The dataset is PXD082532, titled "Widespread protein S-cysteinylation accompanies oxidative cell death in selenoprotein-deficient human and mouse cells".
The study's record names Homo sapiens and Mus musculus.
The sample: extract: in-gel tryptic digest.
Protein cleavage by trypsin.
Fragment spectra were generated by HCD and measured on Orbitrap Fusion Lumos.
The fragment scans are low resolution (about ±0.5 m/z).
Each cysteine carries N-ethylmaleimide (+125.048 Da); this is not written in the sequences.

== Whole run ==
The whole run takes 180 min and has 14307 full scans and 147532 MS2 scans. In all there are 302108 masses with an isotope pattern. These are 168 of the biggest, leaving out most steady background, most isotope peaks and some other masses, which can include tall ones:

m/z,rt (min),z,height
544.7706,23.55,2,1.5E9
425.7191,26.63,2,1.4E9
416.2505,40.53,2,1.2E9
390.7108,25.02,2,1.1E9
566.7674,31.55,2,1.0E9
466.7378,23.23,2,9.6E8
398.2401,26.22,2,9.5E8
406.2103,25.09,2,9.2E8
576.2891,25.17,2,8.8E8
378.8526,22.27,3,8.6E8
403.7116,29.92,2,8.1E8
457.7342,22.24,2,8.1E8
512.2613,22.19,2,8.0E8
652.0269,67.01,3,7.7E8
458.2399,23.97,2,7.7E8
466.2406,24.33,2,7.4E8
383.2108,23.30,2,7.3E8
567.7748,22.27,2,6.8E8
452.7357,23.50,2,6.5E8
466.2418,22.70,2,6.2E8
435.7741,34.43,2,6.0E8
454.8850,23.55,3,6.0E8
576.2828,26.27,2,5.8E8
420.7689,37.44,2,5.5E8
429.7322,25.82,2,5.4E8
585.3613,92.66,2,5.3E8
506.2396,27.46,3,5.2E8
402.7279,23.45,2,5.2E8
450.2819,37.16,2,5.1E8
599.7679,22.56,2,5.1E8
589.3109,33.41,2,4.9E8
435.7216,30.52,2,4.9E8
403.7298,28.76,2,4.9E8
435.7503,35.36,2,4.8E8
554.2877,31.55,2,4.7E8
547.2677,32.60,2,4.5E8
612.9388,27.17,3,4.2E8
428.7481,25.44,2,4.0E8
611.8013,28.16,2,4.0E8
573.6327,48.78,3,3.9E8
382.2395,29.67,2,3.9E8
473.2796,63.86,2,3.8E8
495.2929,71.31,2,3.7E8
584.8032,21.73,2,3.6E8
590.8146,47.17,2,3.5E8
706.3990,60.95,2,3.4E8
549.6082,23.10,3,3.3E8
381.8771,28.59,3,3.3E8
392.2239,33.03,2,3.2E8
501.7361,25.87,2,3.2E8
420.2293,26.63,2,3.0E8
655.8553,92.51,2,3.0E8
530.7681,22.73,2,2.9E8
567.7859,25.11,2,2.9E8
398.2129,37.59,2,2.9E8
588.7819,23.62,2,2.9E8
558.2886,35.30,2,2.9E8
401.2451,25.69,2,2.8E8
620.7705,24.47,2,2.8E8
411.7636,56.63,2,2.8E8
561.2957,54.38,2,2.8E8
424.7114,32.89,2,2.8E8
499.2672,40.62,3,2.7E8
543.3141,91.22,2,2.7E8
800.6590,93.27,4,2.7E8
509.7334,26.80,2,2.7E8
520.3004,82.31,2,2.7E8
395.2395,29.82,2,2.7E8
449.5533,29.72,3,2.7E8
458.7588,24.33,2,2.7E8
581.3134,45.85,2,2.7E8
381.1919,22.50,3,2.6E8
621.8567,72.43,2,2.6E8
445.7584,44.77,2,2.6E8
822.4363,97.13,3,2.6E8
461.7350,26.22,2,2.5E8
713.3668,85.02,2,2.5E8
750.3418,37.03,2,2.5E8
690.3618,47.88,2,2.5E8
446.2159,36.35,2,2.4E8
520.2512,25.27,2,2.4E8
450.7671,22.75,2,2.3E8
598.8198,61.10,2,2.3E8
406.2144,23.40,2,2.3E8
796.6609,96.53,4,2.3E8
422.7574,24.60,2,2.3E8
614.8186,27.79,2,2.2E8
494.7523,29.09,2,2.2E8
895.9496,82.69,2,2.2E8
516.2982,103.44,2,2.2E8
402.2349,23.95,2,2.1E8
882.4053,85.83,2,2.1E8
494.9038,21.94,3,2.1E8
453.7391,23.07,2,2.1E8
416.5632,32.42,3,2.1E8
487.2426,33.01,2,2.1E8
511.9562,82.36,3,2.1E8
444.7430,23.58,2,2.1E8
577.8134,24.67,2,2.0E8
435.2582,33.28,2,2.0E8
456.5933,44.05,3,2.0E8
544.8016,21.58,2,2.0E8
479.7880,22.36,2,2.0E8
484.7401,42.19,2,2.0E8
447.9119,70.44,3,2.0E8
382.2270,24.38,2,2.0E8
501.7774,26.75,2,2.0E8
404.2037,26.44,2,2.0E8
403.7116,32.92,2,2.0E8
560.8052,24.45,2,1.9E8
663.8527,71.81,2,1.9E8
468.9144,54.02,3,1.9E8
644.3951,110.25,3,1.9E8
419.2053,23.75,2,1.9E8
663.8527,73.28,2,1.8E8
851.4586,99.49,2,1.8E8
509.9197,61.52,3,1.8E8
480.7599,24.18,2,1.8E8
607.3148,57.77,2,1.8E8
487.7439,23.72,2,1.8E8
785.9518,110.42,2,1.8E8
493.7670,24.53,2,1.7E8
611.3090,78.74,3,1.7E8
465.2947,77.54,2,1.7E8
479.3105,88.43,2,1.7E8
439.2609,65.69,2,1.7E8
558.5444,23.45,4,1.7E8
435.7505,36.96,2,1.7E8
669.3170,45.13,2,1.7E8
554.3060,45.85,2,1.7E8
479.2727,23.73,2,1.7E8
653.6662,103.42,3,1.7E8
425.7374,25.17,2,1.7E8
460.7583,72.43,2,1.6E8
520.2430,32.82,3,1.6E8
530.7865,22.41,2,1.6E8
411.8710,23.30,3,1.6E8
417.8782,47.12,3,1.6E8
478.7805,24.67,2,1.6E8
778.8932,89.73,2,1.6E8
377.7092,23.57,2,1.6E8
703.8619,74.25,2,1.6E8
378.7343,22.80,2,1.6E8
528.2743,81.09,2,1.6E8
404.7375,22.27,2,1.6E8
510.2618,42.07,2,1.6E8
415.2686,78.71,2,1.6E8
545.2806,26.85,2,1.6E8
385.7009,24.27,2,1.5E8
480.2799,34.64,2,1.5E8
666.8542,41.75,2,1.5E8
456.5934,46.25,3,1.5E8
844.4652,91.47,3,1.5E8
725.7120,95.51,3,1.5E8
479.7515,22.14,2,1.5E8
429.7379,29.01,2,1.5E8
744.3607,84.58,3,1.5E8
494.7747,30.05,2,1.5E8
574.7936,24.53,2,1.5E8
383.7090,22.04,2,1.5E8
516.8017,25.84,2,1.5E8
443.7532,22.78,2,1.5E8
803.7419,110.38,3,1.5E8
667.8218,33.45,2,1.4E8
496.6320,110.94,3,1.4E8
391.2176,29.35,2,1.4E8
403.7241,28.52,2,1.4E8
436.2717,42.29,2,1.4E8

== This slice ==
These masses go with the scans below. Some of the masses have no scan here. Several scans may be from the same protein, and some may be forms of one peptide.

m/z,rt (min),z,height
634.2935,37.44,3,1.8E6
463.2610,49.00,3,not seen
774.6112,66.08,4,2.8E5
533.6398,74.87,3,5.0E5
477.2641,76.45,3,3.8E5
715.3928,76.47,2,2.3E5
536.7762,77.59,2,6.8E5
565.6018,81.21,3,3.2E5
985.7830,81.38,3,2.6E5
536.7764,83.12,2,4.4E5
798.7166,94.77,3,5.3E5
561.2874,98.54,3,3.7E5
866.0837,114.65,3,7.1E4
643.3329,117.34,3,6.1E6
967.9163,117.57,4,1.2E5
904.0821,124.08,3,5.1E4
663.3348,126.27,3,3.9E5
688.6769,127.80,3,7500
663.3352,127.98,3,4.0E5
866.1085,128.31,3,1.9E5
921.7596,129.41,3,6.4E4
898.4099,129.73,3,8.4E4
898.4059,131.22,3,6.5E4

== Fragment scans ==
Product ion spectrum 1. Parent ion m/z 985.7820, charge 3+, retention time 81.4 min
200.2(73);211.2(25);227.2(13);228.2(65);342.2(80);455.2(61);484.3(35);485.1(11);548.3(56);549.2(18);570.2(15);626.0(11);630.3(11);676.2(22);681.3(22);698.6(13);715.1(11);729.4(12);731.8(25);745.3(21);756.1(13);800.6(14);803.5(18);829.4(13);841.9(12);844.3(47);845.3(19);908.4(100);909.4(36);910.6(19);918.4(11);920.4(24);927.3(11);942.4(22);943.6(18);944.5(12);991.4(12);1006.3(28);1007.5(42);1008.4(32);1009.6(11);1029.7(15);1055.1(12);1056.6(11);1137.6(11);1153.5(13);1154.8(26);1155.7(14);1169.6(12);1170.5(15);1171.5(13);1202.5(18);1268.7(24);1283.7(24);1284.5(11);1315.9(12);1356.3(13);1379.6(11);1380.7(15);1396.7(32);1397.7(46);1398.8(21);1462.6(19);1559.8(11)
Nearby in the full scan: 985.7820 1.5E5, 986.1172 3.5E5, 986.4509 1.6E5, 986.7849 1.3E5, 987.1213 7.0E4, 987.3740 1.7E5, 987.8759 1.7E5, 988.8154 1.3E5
Suggested sequence: NLNIINTHAYNQPEDLVYS(ph)QPEM(ox)R (98%)
Interpreted peaks: 200.2 (a2), 211.2 (b2-NH3), 228.2 (b2), 342.2 (b3), 455.2 (b4), 548.3 (y4), 549.2 (y4 iso1), 676.2 (y5), 731.8 (y11++ or y12-H3PO4++), 745.3 (y6-H3PO4), 844.3 (y13++), 908.4 (y7-H3PO4), 909.4 (y7-H3PO4 iso1), 920.4 (b8), 991.4 (b9), 1006.3 (y7), 1007.5 (y8-H3PO4), 1008.4 (y8-H3PO4 iso1), 1137.6 (y18++ or b10-NH3), 1268.7 (b11 or b22-H3PO4++), 1315.9 (y22-H3PO4++), 1396.7 (b12), 1462.6 (y11), 1559.8 (y12)

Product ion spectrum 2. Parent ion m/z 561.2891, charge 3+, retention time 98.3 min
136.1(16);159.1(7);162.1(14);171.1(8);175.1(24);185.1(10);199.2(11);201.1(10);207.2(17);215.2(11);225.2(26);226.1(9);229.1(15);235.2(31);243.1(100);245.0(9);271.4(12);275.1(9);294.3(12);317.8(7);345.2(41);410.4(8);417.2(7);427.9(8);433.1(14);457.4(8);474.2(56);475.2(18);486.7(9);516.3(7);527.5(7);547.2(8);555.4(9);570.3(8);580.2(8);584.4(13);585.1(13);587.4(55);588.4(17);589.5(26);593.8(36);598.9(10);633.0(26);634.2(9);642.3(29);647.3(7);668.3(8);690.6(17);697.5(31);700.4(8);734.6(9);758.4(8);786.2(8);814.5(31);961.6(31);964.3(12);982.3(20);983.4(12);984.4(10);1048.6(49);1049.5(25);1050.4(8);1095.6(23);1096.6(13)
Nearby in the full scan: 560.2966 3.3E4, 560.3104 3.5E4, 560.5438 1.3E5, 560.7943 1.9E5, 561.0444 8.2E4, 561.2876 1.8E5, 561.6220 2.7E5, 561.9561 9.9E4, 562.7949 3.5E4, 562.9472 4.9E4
Suggested sequence: (ac)-DLEPHSFGGLLEGIR (55%)
Interpreted peaks: 175.1 (y1), 243.1 (a2), 294.3 (y5++), 317.8 (b5++), 345.2 (y3), 474.2 (y4), 475.2 (y4 iso1), 555.4 (precursor-H2O+++), 570.3 (y5-NH3), 584.4 (y11-H2O++), 587.4 (y5), 588.4 (y5 iso1), 593.8 (y11++), 633.0 (y12-H2O++), 634.2 (b5), 642.3 (y12++), 697.5 (y13-H2O++ or b13++), 700.4 (y6), 814.5 (y8), 961.6 (y9), 982.3 (b9), 983.4 (b9 iso1), 1048.6 (y10), 1049.5 (y10 iso1), 1095.6 (b10), 1096.6 (b10 iso1)

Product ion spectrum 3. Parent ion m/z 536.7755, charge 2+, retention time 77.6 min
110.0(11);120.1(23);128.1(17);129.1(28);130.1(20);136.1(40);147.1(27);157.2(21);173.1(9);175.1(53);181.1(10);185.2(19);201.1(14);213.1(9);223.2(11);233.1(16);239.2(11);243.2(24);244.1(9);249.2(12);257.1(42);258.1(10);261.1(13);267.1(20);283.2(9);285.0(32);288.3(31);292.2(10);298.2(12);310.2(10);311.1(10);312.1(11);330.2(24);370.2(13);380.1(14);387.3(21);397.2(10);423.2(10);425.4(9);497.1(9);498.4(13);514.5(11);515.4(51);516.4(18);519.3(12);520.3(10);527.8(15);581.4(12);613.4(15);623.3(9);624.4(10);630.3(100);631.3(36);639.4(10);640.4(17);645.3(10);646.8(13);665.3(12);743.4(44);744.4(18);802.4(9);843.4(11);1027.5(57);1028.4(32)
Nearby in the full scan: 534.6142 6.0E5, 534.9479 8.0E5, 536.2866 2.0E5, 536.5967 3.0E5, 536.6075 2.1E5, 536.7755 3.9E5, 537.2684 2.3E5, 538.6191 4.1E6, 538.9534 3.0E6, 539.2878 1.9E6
Suggested sequence: CTLDQVIR (99%)
Interpreted peaks: 157.2 (y1-H2O), 175.1 (y1), 201.1 (a1), 288.3 (y2), 312.1 (b2-H2O), 330.2 (b2), 370.2 (y3-NH3), 387.3 (y3), 515.4 (y4), 516.4 (y4 iso1), 527.8 (precursor-H2O++), 630.3 (y5), 631.3 (y5 iso1), 743.4 (y6), 744.4 (y6 iso1)

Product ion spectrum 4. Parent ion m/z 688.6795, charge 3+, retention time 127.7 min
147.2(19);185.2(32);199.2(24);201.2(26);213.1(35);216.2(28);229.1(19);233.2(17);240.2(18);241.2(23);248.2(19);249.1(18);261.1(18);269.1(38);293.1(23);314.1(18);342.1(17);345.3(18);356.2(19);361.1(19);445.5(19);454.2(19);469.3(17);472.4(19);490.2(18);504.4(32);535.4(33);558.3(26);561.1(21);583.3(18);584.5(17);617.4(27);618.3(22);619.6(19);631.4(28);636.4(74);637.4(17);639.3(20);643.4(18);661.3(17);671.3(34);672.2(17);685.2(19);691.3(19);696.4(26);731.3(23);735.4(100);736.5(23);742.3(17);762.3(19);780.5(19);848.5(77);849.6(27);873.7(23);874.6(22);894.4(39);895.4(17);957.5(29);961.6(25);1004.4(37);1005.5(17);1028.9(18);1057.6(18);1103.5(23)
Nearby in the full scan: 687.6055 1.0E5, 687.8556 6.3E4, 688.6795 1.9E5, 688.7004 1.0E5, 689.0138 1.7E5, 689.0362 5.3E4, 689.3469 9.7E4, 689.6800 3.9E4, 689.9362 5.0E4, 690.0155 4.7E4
Suggested sequence: EMSCIAEDVIIVTSSLTK (99%)
Interpreted peaks: 147.2 (y1), 233.2 (a2), 248.2 (y2), 261.1 (b2), 535.4 (y5), 636.4 (y6), 637.4 (y6 iso1), 661.3 (a5), 671.3 (b5-H2O), 672.2 (b5-H2O iso1), 735.4 (y7), 736.5 (y7 iso1), 742.3 (b6-H2O), 848.5 (y8), 849.6 (y8 iso1), 961.6 (y9), 1004.4 (b8), 1005.5 (b8 iso1), 1103.5 (b9)

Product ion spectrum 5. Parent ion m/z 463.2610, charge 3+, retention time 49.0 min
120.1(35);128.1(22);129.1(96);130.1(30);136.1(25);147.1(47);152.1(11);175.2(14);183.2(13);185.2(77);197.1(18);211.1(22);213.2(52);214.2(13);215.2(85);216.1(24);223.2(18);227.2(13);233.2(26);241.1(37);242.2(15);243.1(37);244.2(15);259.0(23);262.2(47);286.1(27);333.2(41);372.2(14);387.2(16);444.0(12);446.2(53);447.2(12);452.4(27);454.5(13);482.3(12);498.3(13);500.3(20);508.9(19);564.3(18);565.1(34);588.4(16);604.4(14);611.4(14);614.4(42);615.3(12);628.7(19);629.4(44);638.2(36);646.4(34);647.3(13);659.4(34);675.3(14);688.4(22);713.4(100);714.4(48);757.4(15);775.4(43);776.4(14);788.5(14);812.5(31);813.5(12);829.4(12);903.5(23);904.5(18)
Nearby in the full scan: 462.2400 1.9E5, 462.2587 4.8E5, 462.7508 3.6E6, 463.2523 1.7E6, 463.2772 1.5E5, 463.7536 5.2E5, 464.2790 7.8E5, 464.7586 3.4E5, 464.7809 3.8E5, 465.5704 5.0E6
Suggested sequence: LEELKESILADK (99%)
Interpreted peaks: 129.1 (y1-H2O), 147.1 (y1), 215.2 (a2), 243.1 (b2), 262.2 (y2), 333.2 (y3), 372.2 (b3), 446.2 (y4), 447.2 (y4 iso1), 452.4 (y8++), 508.9 (y9++), 564.3 (b10++ or y10-H2O++), 638.2 (y11++), 646.4 (y6), 647.3 (y6 iso1), 775.4 (y7), 776.4 (y7 iso1), 829.4 (b7), 903.5 (y8)

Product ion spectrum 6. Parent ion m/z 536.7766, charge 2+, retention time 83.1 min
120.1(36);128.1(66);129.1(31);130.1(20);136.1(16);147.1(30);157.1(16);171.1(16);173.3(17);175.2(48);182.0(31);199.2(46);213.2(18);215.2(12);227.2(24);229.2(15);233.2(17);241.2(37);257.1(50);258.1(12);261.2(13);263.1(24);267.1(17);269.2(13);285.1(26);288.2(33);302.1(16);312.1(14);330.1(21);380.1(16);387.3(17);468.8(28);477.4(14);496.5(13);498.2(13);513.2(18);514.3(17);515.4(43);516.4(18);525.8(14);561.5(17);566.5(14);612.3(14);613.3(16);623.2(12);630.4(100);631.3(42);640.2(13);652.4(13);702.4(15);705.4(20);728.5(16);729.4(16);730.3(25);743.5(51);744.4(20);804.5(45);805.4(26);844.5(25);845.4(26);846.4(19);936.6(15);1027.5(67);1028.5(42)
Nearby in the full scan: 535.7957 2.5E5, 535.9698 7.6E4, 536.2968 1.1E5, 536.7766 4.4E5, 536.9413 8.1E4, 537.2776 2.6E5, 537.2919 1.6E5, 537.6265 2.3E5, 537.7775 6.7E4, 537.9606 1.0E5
The same precursor as scan 3, but 6 min later. The peaks in common include scan 3's b2, y1, y2, y3, y4, y5 and y6.
Suggested sequence: CTLDQVIR (99%)
Interpreted peaks: 157.1 (y1-H2O), 175.2 (y1), 288.2 (y2), 302.1 (a2), 312.1 (b2-H2O), 330.1 (b2), 387.3 (y3), 515.4 (y4), 516.4 (y4 iso1), 613.3 (y5-NH3), 630.4 (y5), 631.3 (y5 iso1), 743.5 (y6), 744.4 (y6 iso1), 844.5 (y7)

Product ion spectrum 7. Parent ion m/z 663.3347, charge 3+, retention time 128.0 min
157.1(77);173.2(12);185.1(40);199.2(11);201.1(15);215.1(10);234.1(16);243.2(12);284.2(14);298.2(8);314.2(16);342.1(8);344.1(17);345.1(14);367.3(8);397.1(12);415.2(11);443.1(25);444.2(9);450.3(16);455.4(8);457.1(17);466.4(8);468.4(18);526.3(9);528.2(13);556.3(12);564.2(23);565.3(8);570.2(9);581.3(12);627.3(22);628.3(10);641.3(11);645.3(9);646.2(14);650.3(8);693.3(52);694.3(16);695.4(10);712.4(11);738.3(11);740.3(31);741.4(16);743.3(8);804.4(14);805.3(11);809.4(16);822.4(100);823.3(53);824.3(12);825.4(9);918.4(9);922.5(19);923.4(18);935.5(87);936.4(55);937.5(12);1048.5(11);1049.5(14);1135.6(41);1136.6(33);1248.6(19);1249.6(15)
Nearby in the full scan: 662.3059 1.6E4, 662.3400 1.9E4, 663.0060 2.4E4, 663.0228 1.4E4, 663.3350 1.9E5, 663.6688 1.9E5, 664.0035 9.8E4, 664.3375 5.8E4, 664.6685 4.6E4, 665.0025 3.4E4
Suggested sequence: AIVDCIISIIEENSESK (99%)
Interpreted peaks: 157.1 (a2), 185.1 (b2), 234.1 (y2), 284.2 (b3), 450.3 (y4), 468.4 (y8++), 564.2 (y5), 565.3 (y5 iso1), 627.3 (b5), 628.3 (b5 iso1), 693.3 (y6), 694.3 (y6 iso1), 712.4 (a6), 740.3 (b6), 741.4 (b6 iso1), 804.4 (y7-H2O or b14-H2O++), 822.4 (y7), 823.3 (y7 iso1), 918.4 (y8-NH3), 922.5 (b8-H2O), 935.5 (y8), 936.4 (y8 iso1), 1048.5 (y9), 1135.6 (y10), 1136.6 (y10 iso1), 1248.6 (y11), 1249.6 (y11 iso1)

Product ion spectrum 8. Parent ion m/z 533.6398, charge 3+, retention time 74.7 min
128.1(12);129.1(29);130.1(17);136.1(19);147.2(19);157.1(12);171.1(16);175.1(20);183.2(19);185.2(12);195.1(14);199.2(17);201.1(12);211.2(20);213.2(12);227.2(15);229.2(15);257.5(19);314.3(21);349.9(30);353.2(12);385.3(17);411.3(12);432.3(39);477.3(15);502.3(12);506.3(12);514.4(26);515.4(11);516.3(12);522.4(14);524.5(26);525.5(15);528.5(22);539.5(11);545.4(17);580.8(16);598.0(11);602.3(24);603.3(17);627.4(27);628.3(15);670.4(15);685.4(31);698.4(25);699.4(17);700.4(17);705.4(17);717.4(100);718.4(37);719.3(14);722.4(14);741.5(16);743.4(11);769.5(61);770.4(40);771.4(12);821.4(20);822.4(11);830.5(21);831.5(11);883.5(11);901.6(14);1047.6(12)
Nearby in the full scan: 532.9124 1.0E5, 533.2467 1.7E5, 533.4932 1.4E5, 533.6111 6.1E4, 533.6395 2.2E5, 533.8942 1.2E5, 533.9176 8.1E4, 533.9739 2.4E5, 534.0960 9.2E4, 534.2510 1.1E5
Suggested sequence: RPLM(ox)LAALN(deam)GLSVAR (95%)
Interpreted peaks: 129.1 (a1), 175.1 (y1), 314.3 (b5++), 349.9 (b6++), 385.3 (b7++), 432.3 (y4), 514.4 (b4), 515.4 (b4 iso1), 545.4 (y5), 602.3 (y6), 627.4 (b5), 628.3 (b5 iso1), 670.4 (a6), 698.4 (b6), 700.4 (y7-NH3), 717.4 (y7), 718.4 (y7 iso1), 722.4 (y14++), 769.5 (b7), 830.5 (y8), 831.5 (y8 iso1), 901.6 (y9)

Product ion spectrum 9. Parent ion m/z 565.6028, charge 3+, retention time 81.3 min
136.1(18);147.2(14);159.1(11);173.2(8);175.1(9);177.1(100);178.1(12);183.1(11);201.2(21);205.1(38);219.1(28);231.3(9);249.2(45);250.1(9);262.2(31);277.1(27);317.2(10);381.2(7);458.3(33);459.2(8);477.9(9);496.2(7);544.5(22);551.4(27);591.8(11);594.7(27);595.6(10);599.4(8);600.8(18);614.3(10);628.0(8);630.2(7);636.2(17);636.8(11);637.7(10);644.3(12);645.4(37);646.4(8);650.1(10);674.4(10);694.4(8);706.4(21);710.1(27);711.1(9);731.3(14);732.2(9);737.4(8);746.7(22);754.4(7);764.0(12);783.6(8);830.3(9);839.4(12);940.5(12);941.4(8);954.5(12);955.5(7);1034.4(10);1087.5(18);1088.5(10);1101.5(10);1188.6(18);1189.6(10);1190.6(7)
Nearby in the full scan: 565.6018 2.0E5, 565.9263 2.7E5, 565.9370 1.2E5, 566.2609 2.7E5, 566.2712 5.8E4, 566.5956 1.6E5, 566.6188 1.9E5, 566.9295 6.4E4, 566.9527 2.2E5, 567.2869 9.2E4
Suggested sequence: unassigned

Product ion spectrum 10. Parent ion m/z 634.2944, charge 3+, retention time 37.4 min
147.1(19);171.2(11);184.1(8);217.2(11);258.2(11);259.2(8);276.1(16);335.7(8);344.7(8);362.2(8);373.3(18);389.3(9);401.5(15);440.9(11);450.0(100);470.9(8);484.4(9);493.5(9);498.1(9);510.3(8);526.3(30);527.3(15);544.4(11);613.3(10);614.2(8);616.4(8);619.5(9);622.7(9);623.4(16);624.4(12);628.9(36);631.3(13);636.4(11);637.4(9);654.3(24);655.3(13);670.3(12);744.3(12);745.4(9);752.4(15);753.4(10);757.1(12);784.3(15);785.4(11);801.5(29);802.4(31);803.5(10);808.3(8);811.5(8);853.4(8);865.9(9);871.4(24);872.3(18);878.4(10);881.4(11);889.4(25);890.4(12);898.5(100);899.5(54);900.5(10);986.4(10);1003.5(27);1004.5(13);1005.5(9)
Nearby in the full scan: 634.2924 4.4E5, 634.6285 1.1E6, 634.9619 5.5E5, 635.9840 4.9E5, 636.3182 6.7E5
Suggested sequence: (ac)-KDEESGGGSNPFQHLEK (90%)
Interpreted peaks: 147.1 (y1), 171.2 (b1), 258.2 (a2 or y2-H2O), 276.1 (y2), 344.7 (b6++), 373.3 (b7++), 389.3 (y3), 450.0 (y7++), 526.3 (y4), 544.4 (b4), 613.3 (b5-H2O), 631.3 (b5), 654.3 (y5), 655.3 (y5 iso1), 670.3 (b6-H2O or y13-H2O++), 757.1 (b14++), 784.3 (b8-H2O or y6-NH3), 801.5 (y6), 802.4 (b8), 803.5 (b8 iso1), 808.3 (y15++), 865.9 (y16++), 871.4 (b9-H2O), 881.4 (y7-NH3), 889.4 (b9), 890.4 (b9 iso1), 898.5 (y7), 899.5 (y7 iso1), 1003.5 (b10), 1004.5 (b10 iso1)

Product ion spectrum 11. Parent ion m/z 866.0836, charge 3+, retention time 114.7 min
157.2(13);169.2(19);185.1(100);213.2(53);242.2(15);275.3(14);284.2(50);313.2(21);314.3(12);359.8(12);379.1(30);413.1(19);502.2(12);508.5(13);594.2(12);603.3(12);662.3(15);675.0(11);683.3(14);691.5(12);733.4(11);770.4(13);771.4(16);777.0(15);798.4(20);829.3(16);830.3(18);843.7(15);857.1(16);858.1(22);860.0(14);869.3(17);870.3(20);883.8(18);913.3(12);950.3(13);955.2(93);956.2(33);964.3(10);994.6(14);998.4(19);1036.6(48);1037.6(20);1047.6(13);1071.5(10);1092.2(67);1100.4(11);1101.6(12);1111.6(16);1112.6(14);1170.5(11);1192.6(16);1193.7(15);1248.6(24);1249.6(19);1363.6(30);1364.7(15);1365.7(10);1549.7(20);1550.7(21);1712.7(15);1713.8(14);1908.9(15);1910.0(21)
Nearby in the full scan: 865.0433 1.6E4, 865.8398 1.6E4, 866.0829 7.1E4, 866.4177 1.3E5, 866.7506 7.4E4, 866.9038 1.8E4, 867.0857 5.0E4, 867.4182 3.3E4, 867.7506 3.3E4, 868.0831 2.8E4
Suggested sequence: VIALQYPVYWDHLEFCDGFR (99%)
Interpreted peaks: 157.2 (y1-H2O), 185.1 (a2), 213.2 (b2), 284.2 (b3), 379.1 (y3), 675.0 (b11++), 691.5 (y15+++), 857.1 (y12++), 860.0 (precursor-H2O+++), 869.3 (y6), 955.2 (y14++), 998.4 (y7), 1036.6 (y15++), 1047.6 (b9), 1100.4 (y16++ or b17-H2O++), 1111.6 (y8), 1112.6 (y8 iso1), 1192.6 (y18++), 1248.6 (y9), 1249.6 (y9 iso1), 1363.6 (y10), 1364.7 (y10 iso1), 1549.7 (y11), 1550.7 (y11 iso1), 1712.7 (y12), 1713.8 (y12 iso1), 1908.9 (y14), 1910.0 (y14 iso1)

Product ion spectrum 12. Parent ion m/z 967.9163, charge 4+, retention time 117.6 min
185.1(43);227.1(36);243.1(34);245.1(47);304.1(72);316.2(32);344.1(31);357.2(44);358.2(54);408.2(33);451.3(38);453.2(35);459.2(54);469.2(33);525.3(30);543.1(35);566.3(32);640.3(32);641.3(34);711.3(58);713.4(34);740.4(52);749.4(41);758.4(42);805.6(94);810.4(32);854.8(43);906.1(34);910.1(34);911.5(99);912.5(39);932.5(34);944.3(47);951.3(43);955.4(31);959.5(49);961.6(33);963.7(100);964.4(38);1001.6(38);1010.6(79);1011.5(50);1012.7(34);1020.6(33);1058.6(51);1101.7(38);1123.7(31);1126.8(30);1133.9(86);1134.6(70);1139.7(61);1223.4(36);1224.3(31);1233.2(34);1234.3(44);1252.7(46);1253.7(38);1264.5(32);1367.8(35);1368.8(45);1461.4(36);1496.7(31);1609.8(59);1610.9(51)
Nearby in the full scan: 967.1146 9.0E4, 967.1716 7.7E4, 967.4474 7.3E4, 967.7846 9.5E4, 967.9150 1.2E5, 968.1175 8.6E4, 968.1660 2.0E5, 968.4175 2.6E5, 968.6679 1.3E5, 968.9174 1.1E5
Suggested sequence: DCDPTTGETDDEGYEDEYVLEDLEVTVADHIQK (99%)
Interpreted peaks: 316.2 (a2), 344.1 (b2), 459.2 (b3), 525.3 (y4), 640.3 (y5), 711.3 (y6), 758.4 (b6), 810.4 (y7), 911.5 (y8), 912.5 (y8 iso1), 944.3 (b8), 963.7 (precursor-H2O++++), 1010.6 (y9), 1011.5 (y9 iso1), 1058.6 (y18++), 1139.7 (y10), 1233.2 (y21++), 1252.7 (y11), 1253.7 (y11 iso1), 1367.8 (y12), 1496.7 (y13), 1609.8 (y14), 1610.9 (y14 iso1)

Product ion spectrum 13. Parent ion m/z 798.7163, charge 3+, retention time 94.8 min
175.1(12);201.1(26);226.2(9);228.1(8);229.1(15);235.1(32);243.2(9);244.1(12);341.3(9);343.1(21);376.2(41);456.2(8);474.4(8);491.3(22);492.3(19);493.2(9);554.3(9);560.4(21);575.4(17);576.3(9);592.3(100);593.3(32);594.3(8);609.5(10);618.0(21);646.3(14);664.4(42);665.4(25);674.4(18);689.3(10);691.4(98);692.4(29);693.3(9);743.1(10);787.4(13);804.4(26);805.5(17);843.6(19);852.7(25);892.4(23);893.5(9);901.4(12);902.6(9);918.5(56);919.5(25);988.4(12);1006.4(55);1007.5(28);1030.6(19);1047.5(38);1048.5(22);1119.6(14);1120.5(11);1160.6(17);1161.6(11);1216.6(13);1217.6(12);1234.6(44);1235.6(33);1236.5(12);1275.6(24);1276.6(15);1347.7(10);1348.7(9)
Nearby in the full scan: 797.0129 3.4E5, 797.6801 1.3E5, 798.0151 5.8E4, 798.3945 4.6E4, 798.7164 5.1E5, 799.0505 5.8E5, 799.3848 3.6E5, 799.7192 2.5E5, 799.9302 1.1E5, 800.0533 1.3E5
Suggested sequence: HPSAVTACNLDLENLVTDSNR (99%)
Interpreted peaks: 175.1 (y1), 235.1 (b2), 376.2 (y3), 491.3 (y4), 560.4 (b10++), 575.4 (b6-H2O or y5-NH3), 592.3 (y5), 618.0 (b11++), 646.3 (b7-H2O), 664.4 (b7), 674.4 (b12++ or y6-NH3), 691.4 (y6), 692.4 (y6 iso1), 804.4 (y7), 805.5 (y7 iso1), 843.6 (b15-H2O++), 852.7 (b15++), 892.4 (b8), 893.5 (b8 iso1), 901.4 (y15++ or y8-NH3), 918.5 (y8), 919.5 (y8 iso1), 988.4 (b9-H2O), 1006.4 (b9), 1007.5 (b9 iso1), 1047.5 (y9), 1048.5 (y9 iso1), 1119.6 (b10), 1120.5 (b10 iso1), 1160.6 (y10), 1161.6 (y10 iso1), 1234.6 (b11), 1235.6 (b11 iso1), 1275.6 (y11), 1276.6 (y11 iso1), 1347.7 (b12), 1348.7 (b12 iso1)

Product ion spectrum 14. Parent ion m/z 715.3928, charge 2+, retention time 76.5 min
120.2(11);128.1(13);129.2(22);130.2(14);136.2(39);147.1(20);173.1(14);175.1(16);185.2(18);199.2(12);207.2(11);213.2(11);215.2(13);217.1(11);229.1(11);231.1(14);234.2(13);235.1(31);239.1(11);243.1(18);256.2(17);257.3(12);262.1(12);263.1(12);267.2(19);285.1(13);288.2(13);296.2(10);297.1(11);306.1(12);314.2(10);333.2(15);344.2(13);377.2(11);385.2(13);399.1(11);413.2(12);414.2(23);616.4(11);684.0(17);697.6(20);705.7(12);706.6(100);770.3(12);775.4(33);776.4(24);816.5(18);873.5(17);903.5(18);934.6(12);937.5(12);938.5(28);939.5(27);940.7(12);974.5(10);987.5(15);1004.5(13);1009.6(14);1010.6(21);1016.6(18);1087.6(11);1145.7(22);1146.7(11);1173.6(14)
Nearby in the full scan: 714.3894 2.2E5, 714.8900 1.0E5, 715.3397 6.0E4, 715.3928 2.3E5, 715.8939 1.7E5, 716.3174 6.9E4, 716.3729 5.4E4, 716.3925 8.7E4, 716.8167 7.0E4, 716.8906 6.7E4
Relative to scan 5, the neutral mass is about 42.01 Da heavier. Shared peaks include that scan's y1, y2, y3, y7 and y8. Moved by the same mass: that scan's b2 to 285.1, b3 to 414.2.
Suggested sequence: (ac)-LEELKESILADK (85%)
Interpreted peaks: 128.1 (a1), 129.2 (y1-H2O), 147.1 (y1), 262.1 (y2), 267.2 (b2-H2O), 285.1 (b2), 333.2 (y3), 414.2 (b3), 706.6 (precursor-H2O++), 775.4 (y7), 903.5 (y8), 1016.6 (y9), 1145.7 (y10), 1146.7 (y10 iso1)

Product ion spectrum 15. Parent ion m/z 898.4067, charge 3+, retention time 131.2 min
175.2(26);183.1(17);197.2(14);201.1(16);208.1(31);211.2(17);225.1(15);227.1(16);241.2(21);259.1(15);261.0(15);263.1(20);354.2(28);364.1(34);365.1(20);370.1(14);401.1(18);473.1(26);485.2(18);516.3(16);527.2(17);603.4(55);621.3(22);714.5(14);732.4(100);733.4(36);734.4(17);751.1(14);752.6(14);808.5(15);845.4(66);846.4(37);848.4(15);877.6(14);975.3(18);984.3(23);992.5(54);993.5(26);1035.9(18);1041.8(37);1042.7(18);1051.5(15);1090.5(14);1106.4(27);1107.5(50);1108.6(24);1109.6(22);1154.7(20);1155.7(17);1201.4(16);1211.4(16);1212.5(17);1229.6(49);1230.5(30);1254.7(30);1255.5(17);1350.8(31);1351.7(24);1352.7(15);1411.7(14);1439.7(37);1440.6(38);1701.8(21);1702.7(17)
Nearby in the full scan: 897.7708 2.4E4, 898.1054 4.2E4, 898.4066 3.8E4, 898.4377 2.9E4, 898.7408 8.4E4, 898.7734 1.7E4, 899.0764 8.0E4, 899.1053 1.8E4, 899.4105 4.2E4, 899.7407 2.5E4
Suggested sequence: (pyro)-QLEEEDGSRDSPLFDFIESCLR (99%)
Interpreted peaks: 175.2 (y1), 197.2 (a2), 208.1 (b2-NH3), 225.1 (b2), 354.2 (b3), 516.3 (y3), 603.4 (y4), 714.5 (y5-H2O), 732.4 (y5), 733.4 (y5 iso1), 845.4 (y6), 846.4 (y6 iso1), 984.3 (y16++), 992.5 (y7), 993.5 (y7 iso1), 1041.8 (y17++), 1090.5 (y8-NH3), 1106.4 (y18++), 1107.5 (y8), 1108.6 (y8 iso1), 1229.6 (b11), 1230.5 (b11 iso1), 1254.7 (y9), 1255.5 (y9 iso1), 1439.7 (b13), 1440.6 (b13 iso1), 1701.8 (b15), 1702.7 (b15 iso1)

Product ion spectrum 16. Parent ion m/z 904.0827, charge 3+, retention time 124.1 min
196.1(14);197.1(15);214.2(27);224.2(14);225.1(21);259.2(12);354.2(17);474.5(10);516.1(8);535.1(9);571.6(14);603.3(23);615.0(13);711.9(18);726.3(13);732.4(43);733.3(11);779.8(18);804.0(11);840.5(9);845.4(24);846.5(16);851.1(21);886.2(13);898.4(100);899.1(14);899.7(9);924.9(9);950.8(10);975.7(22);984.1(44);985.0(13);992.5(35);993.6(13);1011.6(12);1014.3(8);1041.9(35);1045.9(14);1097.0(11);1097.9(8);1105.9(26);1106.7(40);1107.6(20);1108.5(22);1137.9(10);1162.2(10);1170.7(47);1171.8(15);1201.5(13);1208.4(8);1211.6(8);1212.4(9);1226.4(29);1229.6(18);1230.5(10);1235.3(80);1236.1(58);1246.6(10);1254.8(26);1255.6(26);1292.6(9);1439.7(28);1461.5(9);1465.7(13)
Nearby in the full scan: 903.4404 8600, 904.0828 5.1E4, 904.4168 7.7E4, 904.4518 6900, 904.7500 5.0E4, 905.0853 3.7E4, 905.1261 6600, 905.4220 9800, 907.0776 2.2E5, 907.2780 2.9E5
Against scan 15, the neutral mass is about 17.03 Da heavier. Recurring here: scan 15's y4, y5, y6, y7, y8, y9, y16++ and y17++. Moved by the same mass: that scan's b11 to 1246.6.
Suggested sequence: QLEEEDGSRDSPLFDFIESCLR (99%)
Interpreted peaks: 214.2 (a2), 224.2 (b2-H2O), 225.1 (b2-NH3), 354.2 (b3-NH3), 516.1 (y3), 603.3 (y4), 615.0 (b11-H2O++), 726.3 (b6-H2O), 732.4 (y5), 733.3 (y5 iso1), 845.4 (y6), 846.5 (y6 iso1), 851.1 (b15-H2O++), 898.4 (precursor-H2O+++), 984.1 (y16++), 992.5 (y7), 993.6 (y7 iso1), 1041.9 (y17++), 1097.0 (y18-H2O++), 1105.9 (y18++), 1107.6 (y8), 1170.7 (y19++), 1229.6 (b11-NH3), 1230.5 (b11-NH3 iso1), 1235.3 (y20++), 1246.6 (b11), 1254.8 (y9), 1255.6 (y9 iso1), 1439.7 (b13-NH3)

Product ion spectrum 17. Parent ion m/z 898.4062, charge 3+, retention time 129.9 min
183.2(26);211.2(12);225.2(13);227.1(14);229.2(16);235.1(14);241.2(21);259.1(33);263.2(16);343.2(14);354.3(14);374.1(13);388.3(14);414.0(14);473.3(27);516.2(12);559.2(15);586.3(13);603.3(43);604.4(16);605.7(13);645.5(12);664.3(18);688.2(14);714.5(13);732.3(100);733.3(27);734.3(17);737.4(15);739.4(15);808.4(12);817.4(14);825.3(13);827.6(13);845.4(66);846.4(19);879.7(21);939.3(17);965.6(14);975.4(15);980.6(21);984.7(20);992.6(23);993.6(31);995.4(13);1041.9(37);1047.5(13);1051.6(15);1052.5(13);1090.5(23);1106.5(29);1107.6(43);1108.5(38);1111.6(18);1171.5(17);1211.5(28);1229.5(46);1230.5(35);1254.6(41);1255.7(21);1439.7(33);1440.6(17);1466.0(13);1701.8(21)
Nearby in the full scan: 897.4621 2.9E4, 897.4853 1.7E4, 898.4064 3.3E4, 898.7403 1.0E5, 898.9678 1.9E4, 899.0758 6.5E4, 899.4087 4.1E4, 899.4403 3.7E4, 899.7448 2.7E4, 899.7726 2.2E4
The same precursor as scan 15. Recurring here: that scan's y3, y4, y5, y6, y7, y8, y9 and y17++.
Suggested sequence: (pyro)-QLEEEDGSRDSPLFDFIESCLR (99%)
Interpreted peaks: 225.2 (b2), 259.1 (y3++), 354.3 (b3), 516.2 (y3), 586.3 (y4-NH3), 603.3 (y4), 604.4 (y4 iso1), 664.3 (b12++), 714.5 (y5-H2O), 732.3 (y5), 733.3 (y5 iso1), 845.4 (y6), 846.4 (y6 iso1), 992.6 (y7), 1041.9 (y17++), 1090.5 (y8-NH3), 1107.6 (y8), 1108.5 (y8 iso1), 1211.5 (b11-H2O), 1229.5 (b11), 1230.5 (b11 iso1), 1254.6 (y9), 1255.7 (y9 iso1), 1439.7 (b13), 1440.6 (b13 iso1), 1701.8 (b15)

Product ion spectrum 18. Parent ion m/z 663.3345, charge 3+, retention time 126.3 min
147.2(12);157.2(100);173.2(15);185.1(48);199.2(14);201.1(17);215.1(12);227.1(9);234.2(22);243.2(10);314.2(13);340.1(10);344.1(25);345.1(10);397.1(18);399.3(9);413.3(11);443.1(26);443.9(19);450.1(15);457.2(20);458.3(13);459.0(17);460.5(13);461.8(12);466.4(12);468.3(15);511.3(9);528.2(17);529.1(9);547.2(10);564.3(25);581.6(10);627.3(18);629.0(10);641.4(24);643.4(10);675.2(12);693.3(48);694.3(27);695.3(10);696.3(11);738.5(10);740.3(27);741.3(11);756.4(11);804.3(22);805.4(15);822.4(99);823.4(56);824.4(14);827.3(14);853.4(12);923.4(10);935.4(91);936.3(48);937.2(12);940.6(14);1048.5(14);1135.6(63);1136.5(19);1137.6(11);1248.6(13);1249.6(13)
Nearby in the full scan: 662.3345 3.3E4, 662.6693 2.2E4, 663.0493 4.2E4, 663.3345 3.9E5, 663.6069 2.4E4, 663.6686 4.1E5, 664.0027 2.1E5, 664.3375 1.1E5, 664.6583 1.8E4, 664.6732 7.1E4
Same precursor as scan 7, but 2 min earlier. The peaks in common include scan 7's y5, y6, y7, y8, y8++, y9, y10 and y11.
Suggested sequence: AIVDCIISIIEENSESK (99%)
Interpreted peaks: 147.2 (y1), 157.2 (a2), 185.1 (b2), 234.2 (y2), 399.3 (b4), 450.1 (y4), 461.8 (b8-H2O++), 468.3 (y8++), 547.2 (y5-NH3), 564.3 (y5), 627.3 (b5), 693.3 (y6), 694.3 (y6 iso1), 740.3 (b6), 741.3 (b6 iso1), 804.3 (y7-H2O or b14-H2O++), 822.4 (y7), 823.4 (y7 iso1), 935.4 (y8), 936.3 (y8 iso1), 940.6 (b8), 1048.5 (y9), 1135.6 (y10), 1136.5 (y10 iso1), 1248.6 (y11)

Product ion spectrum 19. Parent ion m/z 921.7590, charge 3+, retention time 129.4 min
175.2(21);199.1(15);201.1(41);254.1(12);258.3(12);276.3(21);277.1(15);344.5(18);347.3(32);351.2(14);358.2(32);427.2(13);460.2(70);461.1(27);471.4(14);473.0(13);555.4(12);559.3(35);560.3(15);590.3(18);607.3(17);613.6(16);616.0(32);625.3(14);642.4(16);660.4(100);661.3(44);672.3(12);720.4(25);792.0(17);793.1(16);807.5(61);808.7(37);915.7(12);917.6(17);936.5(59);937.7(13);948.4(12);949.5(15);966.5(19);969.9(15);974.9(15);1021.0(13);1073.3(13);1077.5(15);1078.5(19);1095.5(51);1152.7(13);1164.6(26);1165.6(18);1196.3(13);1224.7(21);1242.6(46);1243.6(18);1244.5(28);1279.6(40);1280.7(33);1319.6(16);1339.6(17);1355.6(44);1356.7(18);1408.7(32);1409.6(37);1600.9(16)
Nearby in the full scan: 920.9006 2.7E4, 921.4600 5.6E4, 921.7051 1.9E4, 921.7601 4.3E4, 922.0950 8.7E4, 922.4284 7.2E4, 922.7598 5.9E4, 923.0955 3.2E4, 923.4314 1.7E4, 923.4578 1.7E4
Suggested sequence: ETGLSHLCEFIEDCEFTVLATR (99%)
Interpreted peaks: 175.2 (y1), 201.1 (b4++), 276.3 (y2), 347.3 (y3), 460.2 (y4), 461.1 (y4 iso1), 559.3 (y5), 560.3 (y5 iso1), 607.3 (b6-H2O), 625.3 (b6), 642.4 (y6-H2O), 660.4 (y6), 661.3 (y6 iso1), 720.4 (b7-H2O), 807.5 (y7), 808.7 (y7 iso1), 936.5 (y8), 937.7 (y8 iso1), 948.4 (b8-H2O), 966.5 (b8), 969.9 (b15-H2O++), 1077.5 (b9-H2O), 1095.5 (b9), 1152.7 (b18++), 1164.6 (y9), 1165.6 (y9 iso1), 1242.6 (b10), 1243.6 (b10 iso1), 1244.5 (b20++), 1279.6 (y10), 1280.7 (y10 iso1), 1355.6 (b11), 1356.7 (b11 iso1), 1408.7 (y11)

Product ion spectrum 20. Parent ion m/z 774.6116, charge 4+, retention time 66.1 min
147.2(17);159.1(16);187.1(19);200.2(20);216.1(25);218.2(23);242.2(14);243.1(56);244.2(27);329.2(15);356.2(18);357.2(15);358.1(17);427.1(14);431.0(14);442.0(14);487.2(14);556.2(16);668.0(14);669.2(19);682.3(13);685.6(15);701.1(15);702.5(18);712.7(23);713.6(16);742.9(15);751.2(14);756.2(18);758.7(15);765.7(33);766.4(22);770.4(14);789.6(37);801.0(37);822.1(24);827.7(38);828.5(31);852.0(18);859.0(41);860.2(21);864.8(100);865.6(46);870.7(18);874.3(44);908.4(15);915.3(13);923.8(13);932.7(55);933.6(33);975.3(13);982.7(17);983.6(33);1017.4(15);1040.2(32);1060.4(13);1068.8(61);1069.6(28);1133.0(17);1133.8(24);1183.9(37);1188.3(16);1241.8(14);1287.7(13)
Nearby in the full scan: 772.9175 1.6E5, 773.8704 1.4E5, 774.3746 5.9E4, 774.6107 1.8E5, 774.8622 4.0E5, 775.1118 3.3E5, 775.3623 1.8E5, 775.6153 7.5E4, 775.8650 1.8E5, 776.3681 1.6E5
Suggested sequence: ASTNIQDTEGNTPLHLACDEERVEEAK (99%)
Interpreted peaks: 147.2 (y1), 159.1 (b2), 200.2 (y2-H2O), 218.2 (y2), 242.2 (b3-H2O), 329.2 (y3-H2O), 356.2 (b4-H2O), 431.0 (y7++), 487.2 (b5), 702.5 (y11++ or a7), 770.4 (precursor-H2O++++), 789.6 (y20+++), 827.7 (y13++), 870.7 (y22+++), 874.3 (b23+++), 908.4 (y23+++), 932.7 (y15++), 1017.4 (b10), 1040.2 (y17++), 1068.8 (y18++), 1133.0 (y19++), 1183.9 (y20++)

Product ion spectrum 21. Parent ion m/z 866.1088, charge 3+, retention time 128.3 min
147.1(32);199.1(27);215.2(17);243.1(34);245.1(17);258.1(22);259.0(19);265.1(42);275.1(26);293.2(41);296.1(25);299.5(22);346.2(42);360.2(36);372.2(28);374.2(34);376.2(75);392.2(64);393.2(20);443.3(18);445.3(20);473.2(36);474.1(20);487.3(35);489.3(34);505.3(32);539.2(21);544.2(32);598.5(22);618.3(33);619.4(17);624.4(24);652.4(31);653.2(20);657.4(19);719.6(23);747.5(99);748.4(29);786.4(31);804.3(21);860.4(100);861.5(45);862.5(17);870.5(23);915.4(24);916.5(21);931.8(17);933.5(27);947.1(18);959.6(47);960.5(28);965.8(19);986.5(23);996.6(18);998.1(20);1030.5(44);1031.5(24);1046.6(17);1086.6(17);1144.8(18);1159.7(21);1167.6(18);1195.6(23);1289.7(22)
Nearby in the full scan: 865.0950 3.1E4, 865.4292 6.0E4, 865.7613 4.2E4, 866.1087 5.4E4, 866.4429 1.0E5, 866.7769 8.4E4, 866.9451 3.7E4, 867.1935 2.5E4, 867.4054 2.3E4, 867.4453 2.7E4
Suggested sequence: EYVLFPM(ox)DLALEEAVLEELTQK (99%)
Interpreted peaks: 147.1 (y1), 258.1 (y2-NH3), 265.1 (a2), 275.1 (y2 or b2-H2O), 293.2 (b2), 374.2 (b3-H2O or y6++), 376.2 (y3), 392.2 (b3), 393.2 (b3 iso1), 487.3 (b4-H2O), 489.3 (y4), 505.3 (b4), 618.3 (y5), 619.4 (y5 iso1), 624.4 (a5), 652.4 (b5), 719.6 (b12++), 747.5 (y6), 748.4 (y6 iso1), 959.6 (y8), 960.5 (y8 iso1), 1030.5 (y9), 1031.5 (y9 iso1), 1046.6 (y18++), 1159.7 (y10), 1195.6 (b10)

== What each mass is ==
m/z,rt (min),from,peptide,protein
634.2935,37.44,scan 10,(ac)-KDEESGGGSNPFQHLEK,COPG1
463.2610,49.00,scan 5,LEELKESILADK,PSMD10
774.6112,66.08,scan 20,ASTNIQDTEGNTPLHLACDEERVEEAK,PSMD10
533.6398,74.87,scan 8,RPLM(ox)LAALN(deam)GLSVAR,PTPN14
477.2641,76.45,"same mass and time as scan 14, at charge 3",(ac)-LEELKESILADK,PSMD10
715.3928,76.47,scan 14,(ac)-LEELKESILADK,PSMD10
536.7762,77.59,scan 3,CTLDQVIR,PTPN14
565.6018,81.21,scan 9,not assigned,-
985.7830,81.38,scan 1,NLNIINTHAYNQPEDLVYS(ph)QPEM(ox)R,PTPN14
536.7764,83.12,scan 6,CTLDQVIR,PTPN14
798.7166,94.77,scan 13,HPSAVTACNLDLENLVTDSNR,COPG1
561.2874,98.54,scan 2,(ac)-DLEPHSFGGLLEGIR (uncertain),"TSC22D4, if the peptide is right"
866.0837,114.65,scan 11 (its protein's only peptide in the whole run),VIALQYPVYWDHLEFCDGFR,SPG21 (rests on one peptide)
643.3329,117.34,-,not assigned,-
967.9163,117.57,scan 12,DCDPTTGETDDEGYEDEYVLEDLEVTVADHIQK,COPG1
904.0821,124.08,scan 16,QLEEEDGSRDSPLFDFIESCLR,COPG1
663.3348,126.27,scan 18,AIVDCIISIIEENSESK,COPG1
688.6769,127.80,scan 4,EMSCIAEDVIIVTSSLTK,COPG1
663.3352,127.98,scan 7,AIVDCIISIIEENSESK,COPG1
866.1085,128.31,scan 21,EYVLFPM(ox)DLALEEAVLEELTQK,PTPN14
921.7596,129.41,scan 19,ETGLSHLCEFIEDCEFTVLATR,COPG1
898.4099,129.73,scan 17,(pyro)-QLEEEDGSRDSPLFDFIESCLR,COPG1
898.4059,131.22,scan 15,(pyro)-QLEEEDGSRDSPLFDFIESCLR,COPG1

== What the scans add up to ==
- Scans 1, 3, 6, 8 and 21: 4 peptides of Tyrosine-protein phosphatase non-receptor type 14 (PTPN14, Q15678, Homo sapiens). These scans cover residues 133-140, 164-185, 468-491 and 863-877 of its 1187 residues.
- Scans 4, 7, 10, 12, 13, 15, 16, 17, 18 and 19: 7 peptides of Coatomer subunit gamma-1 (COPG1, Q9Y678, Homo sapiens). These scans cover residues 8-24, 94-111, 239-260, 318-338, 416-454 and 734-766 of its 874 residues.
- Scans 5, 14 and 20: 2 peptides of 26S proteasome non-ATPase regulatory subunit 10 (PSMD10, O75832, Homo sapiens). These scans cover residues 19-30 and 163-189 of its 226 residues.